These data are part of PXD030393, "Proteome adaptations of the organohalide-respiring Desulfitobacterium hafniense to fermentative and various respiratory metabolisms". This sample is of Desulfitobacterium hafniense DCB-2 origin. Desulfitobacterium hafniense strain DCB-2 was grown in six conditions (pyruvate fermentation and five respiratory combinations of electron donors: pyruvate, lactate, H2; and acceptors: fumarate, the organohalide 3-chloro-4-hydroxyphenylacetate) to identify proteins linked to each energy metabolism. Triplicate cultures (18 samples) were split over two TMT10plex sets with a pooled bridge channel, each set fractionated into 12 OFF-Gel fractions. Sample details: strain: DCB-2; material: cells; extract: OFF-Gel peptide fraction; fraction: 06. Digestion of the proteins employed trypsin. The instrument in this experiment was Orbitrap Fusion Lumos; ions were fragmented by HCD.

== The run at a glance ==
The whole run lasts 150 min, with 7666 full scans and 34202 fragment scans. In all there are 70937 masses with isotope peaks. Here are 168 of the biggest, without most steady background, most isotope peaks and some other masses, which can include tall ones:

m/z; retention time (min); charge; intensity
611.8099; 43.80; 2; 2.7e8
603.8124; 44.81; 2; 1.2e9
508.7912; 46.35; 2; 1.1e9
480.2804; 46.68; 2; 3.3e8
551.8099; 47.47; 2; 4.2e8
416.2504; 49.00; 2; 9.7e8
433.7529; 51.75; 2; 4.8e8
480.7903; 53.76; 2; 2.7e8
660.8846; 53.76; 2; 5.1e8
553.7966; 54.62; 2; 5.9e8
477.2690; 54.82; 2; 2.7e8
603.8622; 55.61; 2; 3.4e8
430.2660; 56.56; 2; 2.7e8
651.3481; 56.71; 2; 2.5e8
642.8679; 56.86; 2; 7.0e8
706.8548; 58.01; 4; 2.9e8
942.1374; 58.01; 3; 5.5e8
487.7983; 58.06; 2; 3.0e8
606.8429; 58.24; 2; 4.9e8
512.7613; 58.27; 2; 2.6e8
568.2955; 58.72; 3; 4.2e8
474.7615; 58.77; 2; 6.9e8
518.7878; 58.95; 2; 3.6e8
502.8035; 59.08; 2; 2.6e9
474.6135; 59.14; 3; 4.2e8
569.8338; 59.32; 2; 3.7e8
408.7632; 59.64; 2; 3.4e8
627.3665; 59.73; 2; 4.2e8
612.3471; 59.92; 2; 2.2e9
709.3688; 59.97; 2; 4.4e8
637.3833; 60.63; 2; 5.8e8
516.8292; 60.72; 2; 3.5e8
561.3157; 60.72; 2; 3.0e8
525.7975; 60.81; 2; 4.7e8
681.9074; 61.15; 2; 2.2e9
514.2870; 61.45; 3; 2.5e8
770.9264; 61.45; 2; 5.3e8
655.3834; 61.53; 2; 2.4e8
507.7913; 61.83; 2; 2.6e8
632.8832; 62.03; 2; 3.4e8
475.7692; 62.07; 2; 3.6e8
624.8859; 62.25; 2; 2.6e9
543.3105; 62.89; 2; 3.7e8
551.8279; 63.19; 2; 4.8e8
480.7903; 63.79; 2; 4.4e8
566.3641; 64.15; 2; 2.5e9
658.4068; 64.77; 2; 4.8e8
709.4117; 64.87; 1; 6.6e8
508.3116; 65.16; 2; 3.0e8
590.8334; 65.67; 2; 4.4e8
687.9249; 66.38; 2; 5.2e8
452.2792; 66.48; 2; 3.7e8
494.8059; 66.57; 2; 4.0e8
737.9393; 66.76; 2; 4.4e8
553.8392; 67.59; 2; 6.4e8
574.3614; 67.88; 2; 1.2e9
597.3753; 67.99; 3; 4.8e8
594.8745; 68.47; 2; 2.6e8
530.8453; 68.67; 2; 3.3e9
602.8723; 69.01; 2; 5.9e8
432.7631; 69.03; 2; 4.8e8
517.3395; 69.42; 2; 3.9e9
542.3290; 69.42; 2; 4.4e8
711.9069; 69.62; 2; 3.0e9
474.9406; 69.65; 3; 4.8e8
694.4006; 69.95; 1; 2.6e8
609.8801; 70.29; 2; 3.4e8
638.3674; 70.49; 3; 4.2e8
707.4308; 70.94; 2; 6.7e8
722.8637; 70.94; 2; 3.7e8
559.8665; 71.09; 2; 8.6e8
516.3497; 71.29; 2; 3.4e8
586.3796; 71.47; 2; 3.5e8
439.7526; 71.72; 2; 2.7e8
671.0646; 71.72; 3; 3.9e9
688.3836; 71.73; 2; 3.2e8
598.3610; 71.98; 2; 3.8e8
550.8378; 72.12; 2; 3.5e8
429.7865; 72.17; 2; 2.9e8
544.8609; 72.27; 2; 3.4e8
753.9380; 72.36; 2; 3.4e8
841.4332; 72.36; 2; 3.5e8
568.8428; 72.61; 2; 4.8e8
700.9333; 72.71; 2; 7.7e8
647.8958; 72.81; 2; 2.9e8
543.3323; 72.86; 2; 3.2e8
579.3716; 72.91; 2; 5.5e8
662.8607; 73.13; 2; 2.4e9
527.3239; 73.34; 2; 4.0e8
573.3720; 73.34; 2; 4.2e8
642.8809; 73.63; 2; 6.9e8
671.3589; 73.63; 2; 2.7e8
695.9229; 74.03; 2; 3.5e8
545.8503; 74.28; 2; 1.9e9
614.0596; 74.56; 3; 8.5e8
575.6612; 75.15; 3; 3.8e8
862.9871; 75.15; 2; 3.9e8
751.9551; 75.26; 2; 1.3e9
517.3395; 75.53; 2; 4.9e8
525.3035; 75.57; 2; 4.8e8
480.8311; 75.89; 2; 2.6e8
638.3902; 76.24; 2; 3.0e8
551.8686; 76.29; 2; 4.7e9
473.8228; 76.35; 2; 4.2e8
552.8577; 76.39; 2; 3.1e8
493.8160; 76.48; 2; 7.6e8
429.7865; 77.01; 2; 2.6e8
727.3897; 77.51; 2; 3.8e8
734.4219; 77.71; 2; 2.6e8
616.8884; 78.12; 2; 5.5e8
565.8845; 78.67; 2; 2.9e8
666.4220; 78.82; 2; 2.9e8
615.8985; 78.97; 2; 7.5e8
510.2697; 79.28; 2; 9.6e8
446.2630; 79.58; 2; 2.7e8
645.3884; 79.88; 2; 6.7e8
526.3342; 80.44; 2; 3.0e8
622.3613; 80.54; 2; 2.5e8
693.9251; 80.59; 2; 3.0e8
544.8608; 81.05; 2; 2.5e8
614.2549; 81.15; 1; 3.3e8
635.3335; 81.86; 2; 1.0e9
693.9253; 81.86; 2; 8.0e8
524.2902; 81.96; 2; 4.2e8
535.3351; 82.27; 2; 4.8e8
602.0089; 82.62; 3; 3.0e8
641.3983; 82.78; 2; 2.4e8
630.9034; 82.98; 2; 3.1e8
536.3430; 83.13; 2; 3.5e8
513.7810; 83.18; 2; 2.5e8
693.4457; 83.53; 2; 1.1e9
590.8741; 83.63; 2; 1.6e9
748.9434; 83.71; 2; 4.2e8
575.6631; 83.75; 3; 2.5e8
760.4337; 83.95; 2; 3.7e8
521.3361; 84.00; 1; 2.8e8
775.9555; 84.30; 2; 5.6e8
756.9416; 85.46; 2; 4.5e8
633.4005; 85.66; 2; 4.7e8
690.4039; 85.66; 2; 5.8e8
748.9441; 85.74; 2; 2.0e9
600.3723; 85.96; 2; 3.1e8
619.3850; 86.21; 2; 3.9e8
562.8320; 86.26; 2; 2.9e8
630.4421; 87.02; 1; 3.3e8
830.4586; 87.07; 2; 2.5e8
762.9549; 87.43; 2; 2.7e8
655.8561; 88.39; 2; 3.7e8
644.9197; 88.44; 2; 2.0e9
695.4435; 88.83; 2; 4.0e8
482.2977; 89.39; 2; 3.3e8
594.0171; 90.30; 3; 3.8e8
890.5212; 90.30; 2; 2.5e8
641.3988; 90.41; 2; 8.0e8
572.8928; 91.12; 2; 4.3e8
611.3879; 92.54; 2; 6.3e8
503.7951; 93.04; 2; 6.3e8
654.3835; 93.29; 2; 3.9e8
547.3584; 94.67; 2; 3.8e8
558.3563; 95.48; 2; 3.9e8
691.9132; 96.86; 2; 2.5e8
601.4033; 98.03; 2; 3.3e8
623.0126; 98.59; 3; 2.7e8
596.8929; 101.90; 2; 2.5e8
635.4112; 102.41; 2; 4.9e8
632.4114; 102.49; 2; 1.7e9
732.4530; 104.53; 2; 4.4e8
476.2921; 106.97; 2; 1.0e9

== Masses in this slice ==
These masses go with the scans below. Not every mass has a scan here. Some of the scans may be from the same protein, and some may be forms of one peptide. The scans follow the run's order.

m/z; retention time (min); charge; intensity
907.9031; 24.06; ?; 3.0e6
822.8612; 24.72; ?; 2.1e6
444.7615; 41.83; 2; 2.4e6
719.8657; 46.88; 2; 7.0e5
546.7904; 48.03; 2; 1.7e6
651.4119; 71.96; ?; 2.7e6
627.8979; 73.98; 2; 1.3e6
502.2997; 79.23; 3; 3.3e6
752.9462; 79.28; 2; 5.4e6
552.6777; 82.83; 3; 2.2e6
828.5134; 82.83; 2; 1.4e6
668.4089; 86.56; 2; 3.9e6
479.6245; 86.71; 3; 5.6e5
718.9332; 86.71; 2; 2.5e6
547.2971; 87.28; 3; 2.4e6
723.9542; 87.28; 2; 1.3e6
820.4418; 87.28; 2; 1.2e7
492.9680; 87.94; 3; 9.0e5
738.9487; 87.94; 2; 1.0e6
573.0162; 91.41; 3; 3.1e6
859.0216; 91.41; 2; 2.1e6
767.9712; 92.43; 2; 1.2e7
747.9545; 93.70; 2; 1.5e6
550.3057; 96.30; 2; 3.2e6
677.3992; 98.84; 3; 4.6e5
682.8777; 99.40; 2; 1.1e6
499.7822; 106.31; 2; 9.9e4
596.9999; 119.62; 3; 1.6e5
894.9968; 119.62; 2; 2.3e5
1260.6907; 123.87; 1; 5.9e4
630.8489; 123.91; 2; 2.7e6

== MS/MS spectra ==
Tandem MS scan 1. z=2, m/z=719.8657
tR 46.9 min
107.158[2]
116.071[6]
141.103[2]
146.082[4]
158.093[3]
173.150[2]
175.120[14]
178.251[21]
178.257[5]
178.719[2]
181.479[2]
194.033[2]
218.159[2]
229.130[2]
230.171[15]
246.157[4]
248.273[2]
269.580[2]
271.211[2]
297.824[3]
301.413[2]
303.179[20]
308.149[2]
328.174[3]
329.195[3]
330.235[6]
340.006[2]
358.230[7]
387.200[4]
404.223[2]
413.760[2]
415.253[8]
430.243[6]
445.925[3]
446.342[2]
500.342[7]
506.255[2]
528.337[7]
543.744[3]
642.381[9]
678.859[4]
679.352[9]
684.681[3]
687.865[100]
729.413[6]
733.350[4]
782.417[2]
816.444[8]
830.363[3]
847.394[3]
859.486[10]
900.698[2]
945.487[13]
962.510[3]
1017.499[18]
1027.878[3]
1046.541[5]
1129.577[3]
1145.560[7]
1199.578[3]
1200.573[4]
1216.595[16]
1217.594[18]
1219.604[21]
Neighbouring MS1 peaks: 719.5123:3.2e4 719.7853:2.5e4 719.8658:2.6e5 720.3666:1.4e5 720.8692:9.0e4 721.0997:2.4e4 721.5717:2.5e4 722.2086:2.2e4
Assignments: 687.865 (prec-CH4SO++) | 1017.499 (y10-CH4SO+) | 230.171 (whole tag) | 175.120 (y1+) | 945.487 (b7+) | 642.381 (b4+) | 816.444 (b6+) | 415.253 (b2+) | 358.230 (b1+) | 500.342 (a3+) | 528.337 (b3+) | 729.413 (b5+) | 430.243 (y4-CH4SO+) | 330.235 (a1+) | 1046.541 (b8+) | 246.157 (y2+) | 733.350 (y7-CH4SO+) | 1129.577 (b9-CH4SO+) | 329.195 (y3-CH4SO+) | 158.093 (y1-NH3+) | 847.394 (y8-CH4SO+) | 229.130 (y2-NH3+)
Putative peptide: [+229.1629]-QGINSSETM[+15.9949]AR (prob. 99%)
Source protein: DNA helicase RecQ (Dhaf_2928, B8FYM8)

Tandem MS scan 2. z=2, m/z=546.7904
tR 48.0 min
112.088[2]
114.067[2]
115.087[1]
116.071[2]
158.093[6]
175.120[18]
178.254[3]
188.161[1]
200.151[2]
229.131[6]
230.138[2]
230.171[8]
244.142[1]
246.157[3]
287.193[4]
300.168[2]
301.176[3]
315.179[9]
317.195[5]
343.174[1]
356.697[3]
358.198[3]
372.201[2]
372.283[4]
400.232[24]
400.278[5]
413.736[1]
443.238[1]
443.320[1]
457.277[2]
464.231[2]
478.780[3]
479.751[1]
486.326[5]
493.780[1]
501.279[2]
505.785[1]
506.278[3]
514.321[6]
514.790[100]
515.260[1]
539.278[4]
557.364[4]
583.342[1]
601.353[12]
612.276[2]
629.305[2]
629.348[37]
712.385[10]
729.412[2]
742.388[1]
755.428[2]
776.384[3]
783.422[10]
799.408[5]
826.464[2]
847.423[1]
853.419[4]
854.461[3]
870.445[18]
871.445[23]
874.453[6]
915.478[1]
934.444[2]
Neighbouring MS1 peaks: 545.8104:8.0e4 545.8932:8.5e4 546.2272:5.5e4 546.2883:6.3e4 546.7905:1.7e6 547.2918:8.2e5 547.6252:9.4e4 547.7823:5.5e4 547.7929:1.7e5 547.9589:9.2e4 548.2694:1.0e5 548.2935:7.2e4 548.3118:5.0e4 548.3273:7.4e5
Assignments: 514.790 (prec-CH4SO++) | 629.348 (b4+) | 400.232 (y4-CH4SO+) | 175.120 (y1+) | 601.353 (a4+) | 783.422 (b6-CH4SO+) | 712.385 (b5-CH4SO+) | 230.171 (whole tag) | 158.093 (y1-NH3+) | 229.131 (y2-NH3+) | 514.321 (b3+) | 486.326 (a3+) | 400.278 (b2+) | 317.195 (y3+) | 287.193 (b1+) | 372.283 (a2+) | 854.461 (b7-CH4SO+) | 776.384 (b5+) | 246.157 (y2+) | 629.305 (y6-CH4SO+) | 464.231 (y4+) | 112.088 (imm(R-NH3)) | 300.168 (y3-NH3+) | 742.388 (y7-CH4SO+) | 847.423 (b6+) | 515.260 (y5-CH4SO+)
Putative peptide: [+229.1629]-GLNDM[+15.9949]AAR (prob. 99%)
Source protein: FAD-dependent pyridine nucleotide-disulphide oxidoreductase (Dhaf_4566, B8FWR9)

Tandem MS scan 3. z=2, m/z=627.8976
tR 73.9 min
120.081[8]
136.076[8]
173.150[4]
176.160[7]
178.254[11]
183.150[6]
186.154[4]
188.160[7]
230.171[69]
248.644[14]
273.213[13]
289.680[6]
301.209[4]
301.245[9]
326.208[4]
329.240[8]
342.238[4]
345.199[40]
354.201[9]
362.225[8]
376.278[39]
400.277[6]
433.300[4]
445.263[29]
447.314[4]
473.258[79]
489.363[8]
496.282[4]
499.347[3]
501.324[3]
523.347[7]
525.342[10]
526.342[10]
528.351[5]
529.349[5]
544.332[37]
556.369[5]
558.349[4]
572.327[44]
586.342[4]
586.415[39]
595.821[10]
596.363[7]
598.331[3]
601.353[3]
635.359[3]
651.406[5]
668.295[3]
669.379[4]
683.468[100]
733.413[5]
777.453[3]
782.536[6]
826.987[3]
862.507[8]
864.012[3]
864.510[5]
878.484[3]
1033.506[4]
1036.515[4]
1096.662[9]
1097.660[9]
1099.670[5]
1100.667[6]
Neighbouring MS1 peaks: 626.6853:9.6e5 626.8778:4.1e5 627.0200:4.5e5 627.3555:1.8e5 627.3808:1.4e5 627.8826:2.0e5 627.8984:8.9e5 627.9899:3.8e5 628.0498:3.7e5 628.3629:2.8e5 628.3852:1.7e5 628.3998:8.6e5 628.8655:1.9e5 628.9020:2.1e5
Assignments: 683.468 (y4+) | 473.258 (b2+) | 230.171 (whole tag) | 572.327 (b3+) | 345.199 (b1+) | 586.415 (y3+) | 376.278 (y1+) | 544.332 (a3+) | 445.263 (a2+) | 489.363 (y2+) | 782.536 (y5+) | 669.379 (b4+) | 342.238 (y4++)
Putative peptide: [+229.1629]-DQVPPLK[+229.1629] (prob. 99%)
Source protein: Ribosome maturation factor RimM (rimM, Q24UA8)

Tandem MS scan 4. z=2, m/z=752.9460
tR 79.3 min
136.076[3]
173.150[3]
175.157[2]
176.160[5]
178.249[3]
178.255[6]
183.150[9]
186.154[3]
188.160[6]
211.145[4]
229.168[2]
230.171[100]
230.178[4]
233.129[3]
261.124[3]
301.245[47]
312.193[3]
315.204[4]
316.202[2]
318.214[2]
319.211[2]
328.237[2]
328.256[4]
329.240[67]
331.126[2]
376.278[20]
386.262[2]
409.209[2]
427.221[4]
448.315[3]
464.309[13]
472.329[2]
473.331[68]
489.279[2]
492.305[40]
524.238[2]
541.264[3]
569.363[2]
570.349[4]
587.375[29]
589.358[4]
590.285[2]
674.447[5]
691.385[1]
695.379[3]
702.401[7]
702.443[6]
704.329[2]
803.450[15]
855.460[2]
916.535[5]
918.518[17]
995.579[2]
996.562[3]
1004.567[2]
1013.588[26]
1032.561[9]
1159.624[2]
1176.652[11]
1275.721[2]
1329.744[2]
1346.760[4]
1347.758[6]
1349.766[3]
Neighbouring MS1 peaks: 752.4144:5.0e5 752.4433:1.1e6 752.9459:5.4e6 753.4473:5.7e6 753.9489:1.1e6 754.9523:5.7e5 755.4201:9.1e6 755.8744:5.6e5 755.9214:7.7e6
Assignments: 230.171 (whole tag) | 473.331 (y2+) | 329.240 (b1+) | 301.245 (a1+) | 492.305 (b2+) | 587.375 (y3+) | 1013.588 (y7+) | 376.278 (y1+) | 918.518 (b6+) | 803.450 (y5+) | 464.309 (a2+) | 1176.652 (y8+) | 1032.561 (b7+) | 183.150 (internal PI-CO) | 702.401 (y4+) | 702.443 (b4+) | 674.447 (a4+) | 916.535 (y6+) | 427.221 (internal PITD) | 570.349 (y3-NH3+) | 211.145 (internal PI) | 589.358 (b3+) | 996.562 (y7-NH3+) | 541.264 (internal PITDN) | 261.124 (internal YP) | 312.193 (internal PIT) | 233.129 (internal YP-CO) | 136.076 (imm(Y)) | 569.363 (y3-H2O+) | 995.579 (y7-H2O+) | 1004.567 (a7+) | 1159.624 (y8-NH3+) | 331.126 (internal TDN)
Putative peptide: [+229.1629]-VYPITDNPK[+229.1629] (prob. 99%)
Source protein: Ribosome maturation factor RimM (rimM, Q24UA8)

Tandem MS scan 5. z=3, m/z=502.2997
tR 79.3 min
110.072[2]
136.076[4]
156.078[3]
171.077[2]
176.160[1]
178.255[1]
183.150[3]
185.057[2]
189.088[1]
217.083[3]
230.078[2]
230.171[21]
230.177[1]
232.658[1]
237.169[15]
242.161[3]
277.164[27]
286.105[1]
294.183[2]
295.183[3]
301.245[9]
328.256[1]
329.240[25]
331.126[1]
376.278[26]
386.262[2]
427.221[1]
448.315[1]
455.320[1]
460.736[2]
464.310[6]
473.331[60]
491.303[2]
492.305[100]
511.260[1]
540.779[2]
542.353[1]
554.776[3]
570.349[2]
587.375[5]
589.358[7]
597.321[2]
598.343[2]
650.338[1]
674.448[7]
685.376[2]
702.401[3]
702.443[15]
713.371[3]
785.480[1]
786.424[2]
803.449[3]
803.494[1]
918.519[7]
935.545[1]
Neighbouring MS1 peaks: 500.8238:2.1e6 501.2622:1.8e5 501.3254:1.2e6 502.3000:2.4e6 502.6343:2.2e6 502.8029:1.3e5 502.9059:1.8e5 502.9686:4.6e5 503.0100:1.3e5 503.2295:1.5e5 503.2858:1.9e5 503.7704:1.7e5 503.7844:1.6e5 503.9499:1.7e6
The same neutral mass as scan 4, at another charge and at about the same time. Shared peaks include scan 4's b3+, b4+, b6+, y1+, y2+, y3+, y4+ and y5+.
Assignments: 492.305 (b2+) | 473.331 (y2+) | 376.278 (y1+) | 329.240 (b1+) | 230.171 (whole tag) | 702.443 (b4+) | 237.169 (y2++) | 301.245 (a1+) | 674.448 (a4+) | 918.519 (b6+) | 589.358 (b3+) | 464.310 (a2+) | 587.375 (y3+) | 136.076 (imm(Y)) | 702.401 (y4+) | 217.083 (internal TD) | 803.449 (y5+) | 786.424 (y5-NH3+) | 685.376 (y4-NH3+) | 230.078 (internal DN) | 570.349 (y3-NH3+) | 785.480 (b5-H2O+) | 803.494 (b5+) | 189.088 (internal TD-CO) | 331.126 (internal TDN) | 427.221 (internal PITD) | 455.320 (y2-H2O+)
Putative peptide: [+229.1629]-VYPITDNPK[+229.1629] (prob. 99%)
Source protein: Ribosome maturation factor RimM (rimM, Q24UA8)

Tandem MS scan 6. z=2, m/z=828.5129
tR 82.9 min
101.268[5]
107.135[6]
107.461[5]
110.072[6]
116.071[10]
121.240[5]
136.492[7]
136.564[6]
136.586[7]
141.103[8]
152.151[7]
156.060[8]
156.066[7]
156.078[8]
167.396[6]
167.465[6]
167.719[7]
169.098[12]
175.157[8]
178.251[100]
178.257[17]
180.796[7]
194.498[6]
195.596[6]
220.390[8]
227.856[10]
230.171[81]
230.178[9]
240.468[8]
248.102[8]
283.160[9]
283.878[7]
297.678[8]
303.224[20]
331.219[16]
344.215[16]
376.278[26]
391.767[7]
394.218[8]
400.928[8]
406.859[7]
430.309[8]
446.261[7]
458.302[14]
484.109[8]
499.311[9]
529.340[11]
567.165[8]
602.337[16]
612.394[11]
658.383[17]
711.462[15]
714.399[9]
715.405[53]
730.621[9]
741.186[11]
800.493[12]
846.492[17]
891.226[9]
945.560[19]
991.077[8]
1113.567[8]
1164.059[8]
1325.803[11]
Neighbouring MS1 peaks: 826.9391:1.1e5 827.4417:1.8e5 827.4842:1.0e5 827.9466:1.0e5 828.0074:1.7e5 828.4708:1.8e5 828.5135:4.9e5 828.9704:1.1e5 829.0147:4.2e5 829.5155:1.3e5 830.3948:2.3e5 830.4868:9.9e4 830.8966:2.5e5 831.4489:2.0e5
Assignments: 230.171 (whole tag) | 376.278 (y1+) | 303.224 (a1+) | 945.560 (y6+) | 846.492 (y5+) | 331.219 (b1+) | 711.462 (b5+) | 1325.803 (y10+) | 612.394 (b4+) | 499.311 (b3+)
Putative peptide: [+229.1629]-TPALVVNEQVK[+229.1629] (prob. 99%)
Source protein: Redox-active disulfide protein 2 (Dhaf_1221, B8G163)

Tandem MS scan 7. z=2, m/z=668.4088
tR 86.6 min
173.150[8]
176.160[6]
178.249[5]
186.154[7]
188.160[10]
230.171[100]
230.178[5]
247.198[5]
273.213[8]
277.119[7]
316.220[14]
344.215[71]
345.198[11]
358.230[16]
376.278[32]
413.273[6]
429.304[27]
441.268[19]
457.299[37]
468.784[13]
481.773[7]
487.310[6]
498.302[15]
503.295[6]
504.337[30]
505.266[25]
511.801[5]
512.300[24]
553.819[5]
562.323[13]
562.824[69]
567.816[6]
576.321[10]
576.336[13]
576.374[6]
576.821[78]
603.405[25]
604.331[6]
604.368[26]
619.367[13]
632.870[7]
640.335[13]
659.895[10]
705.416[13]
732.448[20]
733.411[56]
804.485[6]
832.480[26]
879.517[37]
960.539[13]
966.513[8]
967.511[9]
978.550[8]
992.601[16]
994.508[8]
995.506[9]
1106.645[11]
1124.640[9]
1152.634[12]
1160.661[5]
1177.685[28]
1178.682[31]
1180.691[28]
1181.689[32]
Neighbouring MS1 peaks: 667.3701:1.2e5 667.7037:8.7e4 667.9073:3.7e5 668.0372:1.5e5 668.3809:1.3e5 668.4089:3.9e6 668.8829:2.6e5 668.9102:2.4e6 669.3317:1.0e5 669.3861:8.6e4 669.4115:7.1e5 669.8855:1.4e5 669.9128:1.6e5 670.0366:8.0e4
Assignments: 230.171 (whole tag) | 344.215 (b1+) | 733.411 (b4+) | 879.517 (y5+) | 457.299 (b2+) | 376.278 (y1+) | 504.337 (y2+) | 429.304 (a2+) | 604.368 (b3+) | 832.480 (b5+) | 603.405 (y3+) | 732.448 (y4+) | 992.601 (y6+) | 316.220 (a1+) | 705.416 (a4+) | 960.539 (b6+) | 659.895 (prec-NH3++) | 576.374 (a3+) | 804.485 (a5+) | 487.310 (y2-NH3+)
Putative peptide: [+229.1629]-NIFEVQK[+229.1629] (prob. 99%)
Source protein: Bacterial Pleckstrin homology domain-containing protein (Dhaf_2968, B8FYR8)

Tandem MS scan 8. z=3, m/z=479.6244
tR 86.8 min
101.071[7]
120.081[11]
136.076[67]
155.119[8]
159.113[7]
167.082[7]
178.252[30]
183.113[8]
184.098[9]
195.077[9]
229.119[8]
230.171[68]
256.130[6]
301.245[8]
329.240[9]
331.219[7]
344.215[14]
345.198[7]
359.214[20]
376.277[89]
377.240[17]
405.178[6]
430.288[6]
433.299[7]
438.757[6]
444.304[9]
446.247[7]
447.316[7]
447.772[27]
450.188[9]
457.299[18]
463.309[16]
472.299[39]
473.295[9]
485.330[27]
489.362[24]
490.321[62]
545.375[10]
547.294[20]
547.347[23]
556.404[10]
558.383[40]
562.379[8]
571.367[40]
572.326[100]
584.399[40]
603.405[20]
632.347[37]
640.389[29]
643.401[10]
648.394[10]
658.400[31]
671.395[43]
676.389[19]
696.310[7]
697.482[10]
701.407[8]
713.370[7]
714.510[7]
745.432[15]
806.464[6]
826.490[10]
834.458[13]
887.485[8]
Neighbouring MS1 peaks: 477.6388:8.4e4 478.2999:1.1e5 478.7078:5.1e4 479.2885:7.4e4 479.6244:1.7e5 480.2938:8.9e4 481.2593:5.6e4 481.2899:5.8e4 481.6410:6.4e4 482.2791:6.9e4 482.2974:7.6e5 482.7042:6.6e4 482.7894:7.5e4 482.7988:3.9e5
Assignments: 572.326 (b3+) | 376.277 (y1+) | 230.171 (whole tag) | 136.076 (imm(Y)) | 490.321 (y2+) | 671.395 (b4+) | 603.405 (y3+) | 457.299 (b2+) | 344.215 (b1+) | 834.458 (b5+) | 643.401 (a4+) | 473.295 (y2-NH3+) | 806.464 (a5+)
Putative peptide: [+229.1629]-NIDVYINK[+229.1629] (prob. 95%)
Source protein: Arylsulfotransferase (Dhaf_3734, B8FRJ0)

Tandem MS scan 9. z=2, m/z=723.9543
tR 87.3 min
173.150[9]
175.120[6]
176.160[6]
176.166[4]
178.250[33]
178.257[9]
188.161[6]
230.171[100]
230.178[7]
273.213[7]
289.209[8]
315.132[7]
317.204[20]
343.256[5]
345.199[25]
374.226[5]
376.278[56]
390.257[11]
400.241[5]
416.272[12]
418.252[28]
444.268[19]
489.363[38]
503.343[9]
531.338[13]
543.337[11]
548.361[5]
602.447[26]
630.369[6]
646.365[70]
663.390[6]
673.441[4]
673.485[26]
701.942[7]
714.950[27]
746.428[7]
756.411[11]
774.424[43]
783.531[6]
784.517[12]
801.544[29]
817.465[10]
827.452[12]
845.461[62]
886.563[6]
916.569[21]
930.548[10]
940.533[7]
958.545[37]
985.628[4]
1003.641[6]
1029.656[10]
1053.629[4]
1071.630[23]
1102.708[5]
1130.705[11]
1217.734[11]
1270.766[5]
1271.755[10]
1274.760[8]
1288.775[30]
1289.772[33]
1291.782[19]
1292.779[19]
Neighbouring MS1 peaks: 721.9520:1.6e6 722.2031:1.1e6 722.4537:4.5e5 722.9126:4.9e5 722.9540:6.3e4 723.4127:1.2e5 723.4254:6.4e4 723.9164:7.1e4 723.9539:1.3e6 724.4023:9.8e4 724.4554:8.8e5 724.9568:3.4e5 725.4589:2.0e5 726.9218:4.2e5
Assignments: 230.171 (whole tag) | 646.365 (b4+) | 845.461 (b6+) | 376.278 (y1+) | 774.424 (b5+) | 489.363 (y2+) | 958.545 (b7+) | 801.544 (y5+) | 418.252 (b2+) | 714.950 (prec-H2O++) | 602.447 (y3+) | 673.485 (y4+) | 1071.630 (b8+) | 916.569 (y6+) | 317.204 (b1+) | 531.338 (b3+) | 827.452 (b6-H2O+) | 784.517 (y5-NH3+) | 390.257 (a2+) | 756.411 (b5-H2O+) | 1130.705 (y8+) | 930.548 (a7+) | 817.465 (a6+) | 1029.656 (y7+) | 503.343 (a3+) | 289.209 (a1+) | 746.428 (a5+) | 315.132 (internal DQA) | 940.533 (b7-H2O+) | 400.241 (b2-H2O+) | 1053.629 (b8-H2O+)
Putative peptide: [+229.1629]-STIDQALLK[+229.1629] (prob. 99%)
Source protein: Immunoglobulin I-set domain protein (Dhaf_0496, B8FU14)

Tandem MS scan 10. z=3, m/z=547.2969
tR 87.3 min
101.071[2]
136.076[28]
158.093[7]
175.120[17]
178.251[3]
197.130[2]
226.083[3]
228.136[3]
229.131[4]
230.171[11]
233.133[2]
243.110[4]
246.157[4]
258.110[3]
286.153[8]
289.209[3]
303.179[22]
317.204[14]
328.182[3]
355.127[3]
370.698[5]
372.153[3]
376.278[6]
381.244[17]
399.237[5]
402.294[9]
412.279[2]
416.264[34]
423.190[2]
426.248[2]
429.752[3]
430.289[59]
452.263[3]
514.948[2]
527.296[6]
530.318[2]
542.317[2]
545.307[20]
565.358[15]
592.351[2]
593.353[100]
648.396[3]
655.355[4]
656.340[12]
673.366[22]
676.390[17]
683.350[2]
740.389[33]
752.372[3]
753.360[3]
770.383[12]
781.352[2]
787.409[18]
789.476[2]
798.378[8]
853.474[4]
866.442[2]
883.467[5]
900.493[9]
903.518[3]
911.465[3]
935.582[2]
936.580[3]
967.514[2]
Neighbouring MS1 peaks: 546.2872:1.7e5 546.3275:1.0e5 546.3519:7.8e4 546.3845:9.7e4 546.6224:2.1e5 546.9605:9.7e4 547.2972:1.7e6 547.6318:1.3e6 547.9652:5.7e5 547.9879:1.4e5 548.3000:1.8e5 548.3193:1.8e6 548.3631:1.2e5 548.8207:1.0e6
Assignments: 593.353 (b3+) | 430.289 (b2+) | 416.264 (y4+) | 740.389 (b4+) | 136.076 (imm(Y)) | 673.366 (y6+) | 303.179 (y3+) | 545.307 (y5+) | 787.409 (y7+) | 676.390 (b4-CH4SO+) | 175.120 (y1+) | 565.358 (a3+) | 317.204 (b1+) | 656.340 (y6-NH3+) | 770.383 (y7-NH3+) | 230.171 (whole tag) | 402.294 (a2+) | 900.493 (y8+) | 286.153 (y3-NH3+) | 158.093 (y1-NH3+) | 527.296 (y5-H2O+) | 399.237 (y4-NH3+) | 883.467 (y8-NH3+) | 853.474 (b5+) | 243.110 (internal NQ) | 655.355 (y6-H2O+) | 246.157 (y2+) | 229.131 (y2-NH3+) | 258.110 (internal QE) | 903.518 (b6-CH4SO+) | 372.153 (internal NQE) | 328.182 (y6-H2O++) | 289.209 (a1+) | 228.136 (internal LN) | 412.279 (b2-H2O+) | 967.514 (b6+) | 789.476 (b5-CH4SO+) | 101.071 (imm(Q))
Putative peptide: [+229.1629]-SLYM[+15.9949]LNQELGAR (prob. 99%)
Source protein: Ferritin (Dhaf_2260, B8FST0)

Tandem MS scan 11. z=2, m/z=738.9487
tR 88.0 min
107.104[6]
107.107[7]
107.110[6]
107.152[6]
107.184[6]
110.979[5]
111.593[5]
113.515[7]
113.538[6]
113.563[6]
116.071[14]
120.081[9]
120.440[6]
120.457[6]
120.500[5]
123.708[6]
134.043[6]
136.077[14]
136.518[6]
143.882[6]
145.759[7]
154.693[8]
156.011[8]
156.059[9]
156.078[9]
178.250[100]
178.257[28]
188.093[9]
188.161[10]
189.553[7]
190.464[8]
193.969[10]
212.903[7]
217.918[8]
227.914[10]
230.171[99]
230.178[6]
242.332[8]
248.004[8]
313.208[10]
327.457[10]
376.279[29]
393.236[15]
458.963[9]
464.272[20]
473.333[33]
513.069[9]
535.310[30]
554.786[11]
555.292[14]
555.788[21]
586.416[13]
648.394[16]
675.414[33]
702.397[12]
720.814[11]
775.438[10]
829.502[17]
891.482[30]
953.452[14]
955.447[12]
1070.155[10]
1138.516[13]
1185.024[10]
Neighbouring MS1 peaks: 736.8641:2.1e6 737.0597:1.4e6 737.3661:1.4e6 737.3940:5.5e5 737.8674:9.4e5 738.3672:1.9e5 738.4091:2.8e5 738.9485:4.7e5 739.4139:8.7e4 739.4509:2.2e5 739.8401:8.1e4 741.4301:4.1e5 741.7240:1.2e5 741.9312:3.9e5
Assignments: 230.171 (whole tag) | 473.333 (y2+) | 891.482 (b7+) | 535.310 (b3+) | 376.279 (y1+) | 464.272 (b2+) | 829.502 (y6+) | 648.394 (b4+) | 393.236 (b1+) | 136.077 (imm(Y)) | 586.416 (y3+)
Putative peptide: [+229.1629]-YAAIGADLPK[+229.1629] (prob. 99%)
Source protein: ATP-dependent zinc metalloprotease FtsH (ftsH, B8G231)

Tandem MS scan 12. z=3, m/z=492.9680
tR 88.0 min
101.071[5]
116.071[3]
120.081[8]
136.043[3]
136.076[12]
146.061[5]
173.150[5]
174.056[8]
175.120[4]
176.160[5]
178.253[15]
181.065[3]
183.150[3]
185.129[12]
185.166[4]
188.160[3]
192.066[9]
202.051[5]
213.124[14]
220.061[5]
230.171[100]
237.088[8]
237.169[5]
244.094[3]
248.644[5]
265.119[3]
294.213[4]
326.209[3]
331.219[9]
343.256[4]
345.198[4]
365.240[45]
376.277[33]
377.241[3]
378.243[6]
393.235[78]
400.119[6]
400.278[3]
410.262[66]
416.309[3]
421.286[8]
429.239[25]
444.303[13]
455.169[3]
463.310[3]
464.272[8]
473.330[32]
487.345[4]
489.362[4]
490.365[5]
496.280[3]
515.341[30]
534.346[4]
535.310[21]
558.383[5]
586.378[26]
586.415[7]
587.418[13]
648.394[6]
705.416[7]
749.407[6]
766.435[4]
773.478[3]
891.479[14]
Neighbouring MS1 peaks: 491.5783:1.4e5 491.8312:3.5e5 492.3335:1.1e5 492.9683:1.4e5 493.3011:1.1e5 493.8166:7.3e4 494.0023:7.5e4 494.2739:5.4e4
The same neutral mass as scan 11, in a different charge state and at about the same time. Recurring here: that scan's b1+, b2+, b3+, b4+, b7+, y1+, y2+ and y3+.
Assignments: 230.171 (whole tag) | 393.235 (b1+) | 365.240 (a1+) | 376.277 (y1+) | 473.330 (y2+) | 535.310 (b3+) | 891.479 (b7+) | 136.076 (imm(Y)) | 464.272 (b2+) | 705.416 (b5+) | 586.415 (y3+) | 648.394 (b4+) | 237.169 (y2++) | 244.094 (internal GAD)
Putative peptide: [+229.1629]-YAAIGADLPK[+229.1629] (prob. 99%)
Source protein: ATP-dependent zinc metalloprotease FtsH (ftsH, B8G231)

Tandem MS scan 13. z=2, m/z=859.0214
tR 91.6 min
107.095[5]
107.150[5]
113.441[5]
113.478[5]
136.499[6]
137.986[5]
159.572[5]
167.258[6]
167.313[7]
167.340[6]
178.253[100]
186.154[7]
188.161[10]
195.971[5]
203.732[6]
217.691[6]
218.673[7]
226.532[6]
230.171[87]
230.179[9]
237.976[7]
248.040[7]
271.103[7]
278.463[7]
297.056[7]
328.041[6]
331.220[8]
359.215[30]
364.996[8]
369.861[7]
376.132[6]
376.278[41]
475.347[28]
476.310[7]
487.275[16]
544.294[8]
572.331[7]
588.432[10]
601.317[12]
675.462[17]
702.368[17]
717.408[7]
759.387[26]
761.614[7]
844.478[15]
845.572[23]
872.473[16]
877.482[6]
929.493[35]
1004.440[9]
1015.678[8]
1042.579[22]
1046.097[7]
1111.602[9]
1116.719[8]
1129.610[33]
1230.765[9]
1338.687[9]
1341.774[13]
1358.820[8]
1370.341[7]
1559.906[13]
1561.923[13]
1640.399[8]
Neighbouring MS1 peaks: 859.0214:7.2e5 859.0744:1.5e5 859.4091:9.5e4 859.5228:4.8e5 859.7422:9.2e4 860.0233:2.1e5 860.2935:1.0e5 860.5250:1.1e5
Assignments: 230.171 (whole tag) | 376.278 (y1+) | 929.493 (b8+) | 1129.610 (b10+) | 359.215 (b1+) | 475.347 (y2+) | 759.387 (b6+) | 845.572 (y6+) | 1042.579 (b9+) | 702.368 (b5+) | 675.462 (y4+) | 487.275 (b2+) | 872.473 (b7+) | 844.478 (a7+) | 1341.774 (b12+) | 601.317 (b4+) | 588.432 (y3+) | 1230.765 (y11+) | 1111.602 (b10-H2O+) | 544.294 (b3+) | 1116.719 (y9+) | 1358.820 (y12+) | 1015.678 (y8+) | 331.220 (a1+)
Putative peptide: [+229.1629]-EQGGTGLGLSIVK[+229.1629] (prob. 99%)
Source protein: histidine kinase (Dhaf_4049, B8FT43)

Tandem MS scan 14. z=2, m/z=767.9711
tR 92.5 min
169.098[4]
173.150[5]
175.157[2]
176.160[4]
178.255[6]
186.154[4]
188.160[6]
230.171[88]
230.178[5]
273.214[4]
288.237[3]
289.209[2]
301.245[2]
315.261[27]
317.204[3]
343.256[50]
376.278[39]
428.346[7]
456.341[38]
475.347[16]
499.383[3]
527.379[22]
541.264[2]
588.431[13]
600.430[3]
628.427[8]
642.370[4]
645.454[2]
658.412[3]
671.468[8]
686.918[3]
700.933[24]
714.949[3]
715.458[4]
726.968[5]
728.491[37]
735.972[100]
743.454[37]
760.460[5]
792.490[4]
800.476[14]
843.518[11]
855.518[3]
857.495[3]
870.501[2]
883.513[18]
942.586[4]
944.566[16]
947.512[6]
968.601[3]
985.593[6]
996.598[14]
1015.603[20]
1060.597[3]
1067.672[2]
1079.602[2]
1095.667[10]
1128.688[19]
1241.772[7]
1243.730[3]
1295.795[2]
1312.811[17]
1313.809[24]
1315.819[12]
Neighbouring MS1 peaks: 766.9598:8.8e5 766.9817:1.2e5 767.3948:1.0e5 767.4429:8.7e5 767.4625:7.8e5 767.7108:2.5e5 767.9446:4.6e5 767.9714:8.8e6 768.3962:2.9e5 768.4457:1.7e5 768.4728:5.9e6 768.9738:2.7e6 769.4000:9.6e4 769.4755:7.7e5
Assignments: 735.972 (prec-CH4SO++) | 230.171 (whole tag) | 343.256 (b1+) | 376.278 (y1+) | 456.341 (b2+) | 743.454 (b5+) | 728.491 (y5-CH4SO+) | 315.261 (a1+) | 527.379 (b3+) | 1015.603 (y8-CH4SO+) | 1128.688 (y9-CH4SO+) | 883.513 (b7-CH4SO+) | 475.347 (y2+) | 944.566 (y7-CH4SO+) | 800.476 (b6+) | 996.598 (b8-CH4SO+) | 588.431 (y3+) | 843.518 (y6-CH4SO+) | 1095.667 (b9-CH4SO+) | 628.427 (b4+) | 671.468 (y4-CH4SO+) | 428.346 (a2+) | 947.512 (b7+) | 792.490 (y5+) | 715.458 (a5+) | 1060.597 (b8+) | 499.383 (a3+) | 600.430 (a4+) | 1079.602 (y8+)
Putative peptide: [+229.1629]-LLATDGM[+15.9949]LVK[+229.1629] (prob. 99%)
Source protein: Arsenate reductase and related (Dhaf_2269, B8FST9)

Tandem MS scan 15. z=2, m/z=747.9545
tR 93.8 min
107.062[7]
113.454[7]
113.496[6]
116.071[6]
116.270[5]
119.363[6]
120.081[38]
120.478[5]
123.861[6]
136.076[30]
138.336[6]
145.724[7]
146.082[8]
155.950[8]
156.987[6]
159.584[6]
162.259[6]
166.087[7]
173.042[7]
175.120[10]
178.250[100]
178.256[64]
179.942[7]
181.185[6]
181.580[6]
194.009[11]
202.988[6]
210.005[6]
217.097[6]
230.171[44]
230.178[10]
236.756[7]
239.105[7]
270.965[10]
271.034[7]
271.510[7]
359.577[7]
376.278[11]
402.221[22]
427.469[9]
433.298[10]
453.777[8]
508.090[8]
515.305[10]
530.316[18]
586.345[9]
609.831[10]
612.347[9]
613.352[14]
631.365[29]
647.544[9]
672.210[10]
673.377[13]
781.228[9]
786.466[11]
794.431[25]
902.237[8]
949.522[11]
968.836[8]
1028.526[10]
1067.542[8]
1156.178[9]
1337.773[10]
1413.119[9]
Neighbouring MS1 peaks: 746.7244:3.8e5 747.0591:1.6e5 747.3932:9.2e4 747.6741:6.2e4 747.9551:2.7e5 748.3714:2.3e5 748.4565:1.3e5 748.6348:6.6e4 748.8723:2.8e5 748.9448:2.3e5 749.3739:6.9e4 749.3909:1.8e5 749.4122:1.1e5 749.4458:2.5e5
Assignments: 230.171 (whole tag) | 136.076 (imm(Y)) | 402.221 (b2+) | 673.377 (b5+) | 376.278 (y1+) | 786.466 (b6+) | 949.522 (b7+) | 515.305 (b3+) | 433.298 (y2+) | 586.345 (b4+)
Putative peptide: [+229.1629]-GDIASIYIGK[+229.1629] (prob. 95%)
Source protein: Ferripyochelin binding protein (Fbp) (Dhaf_1343, B8G281)

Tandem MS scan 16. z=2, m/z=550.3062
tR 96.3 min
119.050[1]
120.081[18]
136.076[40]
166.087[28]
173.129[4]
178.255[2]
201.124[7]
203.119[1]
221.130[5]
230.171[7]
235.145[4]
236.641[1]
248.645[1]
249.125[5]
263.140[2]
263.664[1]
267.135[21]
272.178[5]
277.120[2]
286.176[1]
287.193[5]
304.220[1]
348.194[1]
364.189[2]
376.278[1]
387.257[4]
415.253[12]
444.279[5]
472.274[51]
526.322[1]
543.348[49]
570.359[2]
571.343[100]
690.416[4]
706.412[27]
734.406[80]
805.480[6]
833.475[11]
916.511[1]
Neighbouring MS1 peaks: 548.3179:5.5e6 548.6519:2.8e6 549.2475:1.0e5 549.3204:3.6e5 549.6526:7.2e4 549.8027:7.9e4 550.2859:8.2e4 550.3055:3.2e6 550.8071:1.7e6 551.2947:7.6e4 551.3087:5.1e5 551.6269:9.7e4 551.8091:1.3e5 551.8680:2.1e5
Assignments: 571.343 (b4+) | 734.406 (b5+) | 472.274 (b3+) | 543.348 (a4+) | 136.076 (imm(Y)) | 166.087 (y1+) | 706.412 (a5+) | 267.135 (y2+) | 120.081 (imm(F)) | 415.253 (b2+) | 833.475 (b6+) | 201.124 (internal VT) | 230.171 (whole tag) | 805.480 (a6+) | 444.279 (a3+) | 287.193 (b1+) | 249.125 (y2-H2O+) | 387.257 (a2+) | 235.145 (internal VY-CO) | 173.129 (internal VT-CO) | 364.189 (internal YVT) | 263.140 (internal VY) | 348.194 (y3-H2O+) | 916.511 (b7-H2O+)
Putative peptide: [+229.1629]-GQGVYVTF (prob. 99%)
Source protein: Cof-like hydrolase (Dhaf_4730, B8FYX3)

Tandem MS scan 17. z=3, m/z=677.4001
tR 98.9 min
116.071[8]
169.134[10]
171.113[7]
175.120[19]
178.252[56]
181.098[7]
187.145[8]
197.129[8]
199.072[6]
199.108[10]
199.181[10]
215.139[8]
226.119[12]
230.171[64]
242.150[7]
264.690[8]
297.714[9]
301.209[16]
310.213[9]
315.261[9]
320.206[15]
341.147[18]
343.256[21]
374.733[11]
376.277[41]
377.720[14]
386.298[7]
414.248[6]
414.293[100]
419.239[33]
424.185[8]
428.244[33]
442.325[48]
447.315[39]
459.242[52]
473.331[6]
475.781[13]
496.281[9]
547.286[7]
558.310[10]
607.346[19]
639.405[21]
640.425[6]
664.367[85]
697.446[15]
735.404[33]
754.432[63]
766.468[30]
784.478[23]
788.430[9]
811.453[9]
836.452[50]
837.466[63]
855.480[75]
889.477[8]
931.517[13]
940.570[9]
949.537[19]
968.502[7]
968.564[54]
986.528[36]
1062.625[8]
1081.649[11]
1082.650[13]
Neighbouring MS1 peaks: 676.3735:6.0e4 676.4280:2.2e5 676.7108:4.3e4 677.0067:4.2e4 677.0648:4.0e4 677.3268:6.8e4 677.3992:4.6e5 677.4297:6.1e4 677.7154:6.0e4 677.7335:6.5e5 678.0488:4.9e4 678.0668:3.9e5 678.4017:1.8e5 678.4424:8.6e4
Assignments: 414.293 (b2+) | 664.367 (y4+) | 855.480 (b6+) | 230.171 (whole tag) | 754.432 (b5+) | 837.466 (b6-H2O+) | 968.564 (b7+) | 836.452 (y6+) | 376.277 (y1+) | 447.315 (y2+) | 735.404 (y5+) | 639.405 (b4+) | 949.537 (y7+) | 607.346 (y3+) | 341.147 (internal PQD) | 301.209 (b1+) | 1082.650 (b8+ isotope) | 226.119 (internal PQ) | 1081.649 (b8+) | 940.570 (a7+) | 187.145 (internal TI-CO) | 1062.625 (y8+) | 215.139 (internal TI) | 197.129 (internal TI-H2O) | 386.298 (a2+)
Putative peptide: [+229.1629]-ALPQDTIILTAGC[+57.0215]AK[+229.1629] (prob. 99%)
Source protein: Hydroxylamine reductase (hcp, B8FWP2)

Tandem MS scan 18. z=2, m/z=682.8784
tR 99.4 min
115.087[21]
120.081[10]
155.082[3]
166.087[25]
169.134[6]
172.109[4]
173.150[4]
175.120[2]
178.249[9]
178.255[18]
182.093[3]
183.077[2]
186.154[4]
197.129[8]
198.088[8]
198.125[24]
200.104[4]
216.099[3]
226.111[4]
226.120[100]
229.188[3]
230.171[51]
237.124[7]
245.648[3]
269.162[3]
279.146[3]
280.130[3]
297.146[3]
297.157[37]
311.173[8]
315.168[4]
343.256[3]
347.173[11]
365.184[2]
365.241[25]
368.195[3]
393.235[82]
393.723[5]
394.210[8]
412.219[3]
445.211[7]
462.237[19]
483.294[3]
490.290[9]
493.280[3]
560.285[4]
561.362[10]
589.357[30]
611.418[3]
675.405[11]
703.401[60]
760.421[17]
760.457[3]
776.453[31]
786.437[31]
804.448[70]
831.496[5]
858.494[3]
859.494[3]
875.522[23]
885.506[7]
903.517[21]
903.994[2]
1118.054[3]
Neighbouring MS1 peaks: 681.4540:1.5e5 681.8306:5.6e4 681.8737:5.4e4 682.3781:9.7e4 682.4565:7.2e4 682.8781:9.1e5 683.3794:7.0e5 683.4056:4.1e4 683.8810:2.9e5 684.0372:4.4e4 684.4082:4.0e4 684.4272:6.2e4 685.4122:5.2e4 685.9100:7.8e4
Assignments: 226.120 (internal PQ) | 393.235 (b1+) | 804.448 (b5+) | 703.401 (b4+) | 230.171 (whole tag) | 297.157 (internal PQA) | 776.453 (a5+) | 786.437 (b5-H2O+) | 589.357 (b3+) | 166.087 (y1+) | 365.241 (a1+) | 198.125 (internal PQ-CO) | 875.522 (a6+) | 903.517 (b6+) | 462.237 (y4+) | 675.405 (a4+) | 347.173 (y3-H2O+) | 120.081 (imm(F)) | 561.362 (a3+) | 490.290 (b2+) | 198.088 (internal NT-H2O) | 311.173 (internal PVN) | 197.129 (internal PV) | 885.506 (b6-H2O+) | 237.124 (y2+) | 445.211 (y4-NH3+) | 169.134 (internal PV-CO) | 200.104 (internal QA) | 172.109 (internal QA-CO) | 315.168 (internal VNT) | 216.099 (internal NT) | 412.219 (internal PVNT) | 365.184 (y3+)
Putative peptide: [+229.1629]-YPVNTVPQAF (prob. 99%)
Source protein: Arylsulfotransferase (Dhaf_3734, B8FRJ0)

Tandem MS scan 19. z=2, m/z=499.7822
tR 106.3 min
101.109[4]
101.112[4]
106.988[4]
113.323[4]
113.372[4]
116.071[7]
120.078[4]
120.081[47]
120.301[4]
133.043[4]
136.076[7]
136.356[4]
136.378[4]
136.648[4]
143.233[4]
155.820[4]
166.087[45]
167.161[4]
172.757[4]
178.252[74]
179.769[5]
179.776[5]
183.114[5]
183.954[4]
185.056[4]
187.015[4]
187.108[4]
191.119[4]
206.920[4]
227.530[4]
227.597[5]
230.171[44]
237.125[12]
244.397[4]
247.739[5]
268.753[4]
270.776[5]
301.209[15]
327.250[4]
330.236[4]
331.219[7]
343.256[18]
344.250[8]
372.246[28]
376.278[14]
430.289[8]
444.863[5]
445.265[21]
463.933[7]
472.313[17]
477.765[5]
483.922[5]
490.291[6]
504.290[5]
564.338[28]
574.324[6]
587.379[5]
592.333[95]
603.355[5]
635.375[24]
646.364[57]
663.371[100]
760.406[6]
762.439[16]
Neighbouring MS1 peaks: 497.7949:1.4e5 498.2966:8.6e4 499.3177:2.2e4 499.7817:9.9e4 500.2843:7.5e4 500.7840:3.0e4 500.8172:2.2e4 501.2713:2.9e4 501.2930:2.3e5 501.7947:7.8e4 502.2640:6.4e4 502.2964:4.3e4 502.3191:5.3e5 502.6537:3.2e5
Assignments: 663.371 (b5+) | 592.333 (b4+) | 120.081 (imm(F)) | 166.087 (y1+) | 230.171 (whole tag) | 564.338 (a4+) | 635.375 (a5+) | 445.265 (b3+) | 762.439 (b6+) | 237.125 (y2+) | 574.324 (b4-H2O+) | 330.236 (a2+)
Putative peptide: [+229.1629]-GASFAVAF (prob. 95%)
Source protein: Acyl-CoA dehydrogenase domain protein (Dhaf_4530, B8FWN3)

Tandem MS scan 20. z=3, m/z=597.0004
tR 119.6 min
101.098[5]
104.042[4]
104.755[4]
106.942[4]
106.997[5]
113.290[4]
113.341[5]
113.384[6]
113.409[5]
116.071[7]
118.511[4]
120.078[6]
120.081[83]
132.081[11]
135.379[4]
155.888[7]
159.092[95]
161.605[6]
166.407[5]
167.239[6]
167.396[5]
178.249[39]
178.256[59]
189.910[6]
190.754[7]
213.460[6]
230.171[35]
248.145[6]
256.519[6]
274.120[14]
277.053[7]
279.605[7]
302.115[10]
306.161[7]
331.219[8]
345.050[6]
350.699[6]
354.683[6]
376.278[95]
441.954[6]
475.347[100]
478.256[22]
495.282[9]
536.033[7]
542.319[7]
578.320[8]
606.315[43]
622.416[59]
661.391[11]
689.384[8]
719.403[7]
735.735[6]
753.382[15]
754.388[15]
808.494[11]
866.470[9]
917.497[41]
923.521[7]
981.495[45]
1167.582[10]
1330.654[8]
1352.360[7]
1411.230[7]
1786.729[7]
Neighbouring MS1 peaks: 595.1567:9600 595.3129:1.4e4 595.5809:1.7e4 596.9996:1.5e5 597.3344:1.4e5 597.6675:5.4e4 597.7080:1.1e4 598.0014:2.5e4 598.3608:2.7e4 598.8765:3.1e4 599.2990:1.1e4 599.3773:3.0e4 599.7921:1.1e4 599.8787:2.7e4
Assignments: 475.347 (y2+) | 376.278 (y1+) | 159.092 (imm(W)) | 120.081 (imm(F)) | 622.416 (y3+) | 981.495 (b6+) | 606.315 (b3+) | 917.497 (b6-CH4SO+) | 230.171 (whole tag) | 478.256 (b2+) | 753.382 (b4+) | 274.120 (internal DW-CO) | 808.494 (y4+) | 302.115 (internal DW) | 1167.582 (b7+) | 866.470 (b5+) | 689.384 (b4-CH4SO+) | 331.219 (b1+) | 578.320 (a3+) | 542.319 (b3-CH4SO+) | 923.521 (y5+)
Putative peptide: [+229.1629]-TM[+15.9949]QFLDWFVK[+229.1629] (prob. 99%)
Source protein: Ferritin (Dhaf_2260, B8FST0)

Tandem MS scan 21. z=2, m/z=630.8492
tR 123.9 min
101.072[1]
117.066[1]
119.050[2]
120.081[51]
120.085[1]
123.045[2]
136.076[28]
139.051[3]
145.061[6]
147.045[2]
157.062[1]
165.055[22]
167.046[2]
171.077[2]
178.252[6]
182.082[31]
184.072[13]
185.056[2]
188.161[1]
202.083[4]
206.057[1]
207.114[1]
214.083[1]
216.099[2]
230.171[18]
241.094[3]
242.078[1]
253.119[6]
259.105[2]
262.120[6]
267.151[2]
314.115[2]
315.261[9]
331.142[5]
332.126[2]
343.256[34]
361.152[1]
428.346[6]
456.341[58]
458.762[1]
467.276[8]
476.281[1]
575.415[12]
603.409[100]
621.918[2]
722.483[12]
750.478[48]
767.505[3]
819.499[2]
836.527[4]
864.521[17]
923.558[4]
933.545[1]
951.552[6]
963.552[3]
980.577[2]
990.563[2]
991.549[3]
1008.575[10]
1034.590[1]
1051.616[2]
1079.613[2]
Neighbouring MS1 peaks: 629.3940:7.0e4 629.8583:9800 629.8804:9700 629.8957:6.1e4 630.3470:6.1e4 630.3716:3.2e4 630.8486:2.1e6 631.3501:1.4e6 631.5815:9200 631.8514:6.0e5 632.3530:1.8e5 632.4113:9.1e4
Assignments: 603.409 (b3+) | 456.341 (b2+) | 120.081 (imm(F)) | 750.478 (b4+) | 343.256 (b1+) | 182.082 (y1+) | 136.076 (imm(Y)) | 230.171 (whole tag) | 864.521 (b5+) | 184.072 (internal NS-H2O) | 575.415 (a3+) | 722.483 (a4+) | 1008.575 (b7+) | 315.261 (a1+) | 951.552 (b6+) | 253.119 (y2+) | 428.346 (a2+) | 262.120 (internal FN) | 145.061 (internal SG) | 923.558 (a6+) | 836.527 (a5+) | 202.083 (internal NS) | 991.549 (b7-NH3+) | 241.094 (internal NSG-H2O) | 990.563 (b7-H2O+) | 216.099 (internal SGA) | 1051.616 (a8+) | 259.105 (internal NSG) | 980.577 (a7+) | 1079.613 (b8+) | 117.066 (internal SG-CO) | 933.545 (b6-H2O+)
Putative peptide: [+229.1629]-LLFFNSGAY (prob. 99%)
Source protein: SirA family protein (Dhaf_4588, B8FWU1)

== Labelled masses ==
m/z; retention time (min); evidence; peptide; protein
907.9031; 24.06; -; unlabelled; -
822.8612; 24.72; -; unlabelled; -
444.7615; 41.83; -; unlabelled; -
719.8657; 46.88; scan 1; [+229.1629]-QGINSSETM[+15.9949]AR; DNA helicase RecQ (B8FYM8)
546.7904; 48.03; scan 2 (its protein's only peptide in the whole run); [+229.1629]-GLNDM[+15.9949]AAR; FAD-dependent pyridine nucleotide-disulphide oxidoreductase (B8FWR9) (rests on one peptide)
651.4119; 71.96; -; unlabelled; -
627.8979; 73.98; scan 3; [+229.1629]-DQVPPLK[+229.1629]; rimM
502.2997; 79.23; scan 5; [+229.1629]-VYPITDNPK[+229.1629]; rimM
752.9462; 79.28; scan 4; [+229.1629]-VYPITDNPK[+229.1629]; rimM
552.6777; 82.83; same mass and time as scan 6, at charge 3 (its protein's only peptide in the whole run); [+229.1629]-TPALVVNEQVK[+229.1629]; Redox-active disulfide protein 2 (B8G163) (rests on one peptide)
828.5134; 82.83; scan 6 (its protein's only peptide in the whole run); [+229.1629]-TPALVVNEQVK[+229.1629]; Redox-active disulfide protein 2 (B8G163) (rests on one peptide)
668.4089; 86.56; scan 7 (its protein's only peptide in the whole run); [+229.1629]-NIFEVQK[+229.1629]; Bacterial Pleckstrin homology domain-containing protein (B8FYR8) (rests on one peptide)
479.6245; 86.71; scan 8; [+229.1629]-NIDVYINK[+229.1629]; Arylsulfotransferase (B8FRJ0)
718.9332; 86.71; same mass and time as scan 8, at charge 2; [+229.1629]-NIDVYINK[+229.1629]; Arylsulfotransferase (B8FRJ0)
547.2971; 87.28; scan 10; [+229.1629]-SLYM[+15.9949]LNQELGAR; Ferritin (B8FST0)
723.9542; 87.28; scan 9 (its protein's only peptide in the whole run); [+229.1629]-STIDQALLK[+229.1629]; Immunoglobulin I-set domain protein (B8FU14) (rests on one peptide)
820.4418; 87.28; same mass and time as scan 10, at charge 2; [+229.1629]-SLYM[+15.9949]LNQELGAR; Ferritin (B8FST0)
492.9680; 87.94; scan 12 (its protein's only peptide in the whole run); [+229.1629]-YAAIGADLPK[+229.1629]; ftsH (rests on one peptide)
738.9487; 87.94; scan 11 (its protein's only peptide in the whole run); [+229.1629]-YAAIGADLPK[+229.1629]; ftsH (rests on one peptide)
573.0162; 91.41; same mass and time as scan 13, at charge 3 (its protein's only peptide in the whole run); [+229.1629]-EQGGTGLGLSIVK[+229.1629]; histidine kinase (B8FT43) (rests on one peptide)
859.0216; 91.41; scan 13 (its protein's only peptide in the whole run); [+229.1629]-EQGGTGLGLSIVK[+229.1629]; histidine kinase (B8FT43) (rests on one peptide)
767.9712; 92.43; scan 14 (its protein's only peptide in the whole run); [+229.1629]-LLATDGM[+15.9949]LVK[+229.1629]; Arsenate reductase and related (B8FST9) (rests on one peptide)
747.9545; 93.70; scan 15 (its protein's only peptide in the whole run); [+229.1629]-GDIASIYIGK[+229.1629]; Ferripyochelin binding protein (Fbp) (B8G281) (rests on one peptide)
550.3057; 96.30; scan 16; [+229.1629]-GQGVYVTF; Cof-like hydrolase (B8FYX3)
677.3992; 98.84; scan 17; [+229.1629]-ALPQDTIILTAGC[+57.0215]AK[+229.1629]; hcp
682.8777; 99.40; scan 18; [+229.1629]-YPVNTVPQAF; Arylsulfotransferase (B8FRJ0)
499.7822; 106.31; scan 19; [+229.1629]-GASFAVAF; Acyl-CoA dehydrogenase domain protein (B8FWN3)
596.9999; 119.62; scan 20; [+229.1629]-TM[+15.9949]QFLDWFVK[+229.1629]; Ferritin (B8FST0)
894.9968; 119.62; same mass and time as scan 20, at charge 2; [+229.1629]-TM[+15.9949]QFLDWFVK[+229.1629]; Ferritin (B8FST0)
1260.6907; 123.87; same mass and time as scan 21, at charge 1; [+229.1629]-LLFFNSGAY; SirA family protein (B8FWU1)
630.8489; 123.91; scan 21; [+229.1629]-LLFFNSGAY; SirA family protein (B8FWU1)

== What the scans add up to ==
- Scans 3, 4 and 5: 2 peptides of Ribosome maturation factor RimM (rimM, Q24UA8). These scans cover residues 21-29 and 86-92 of its 170 residues.
- Scans 8 and 18: 2 peptides of Arylsulfotransferase (Dhaf_3734, B8FRJ0). These scans cover residues 571-580 and 595-602 of its 628 residues.
- Scans 10 and 20: 2 peptides of Ferritin (Dhaf_2260, B8FST0). These scans cover residues 116-125 and 150-161 of its 170 residues.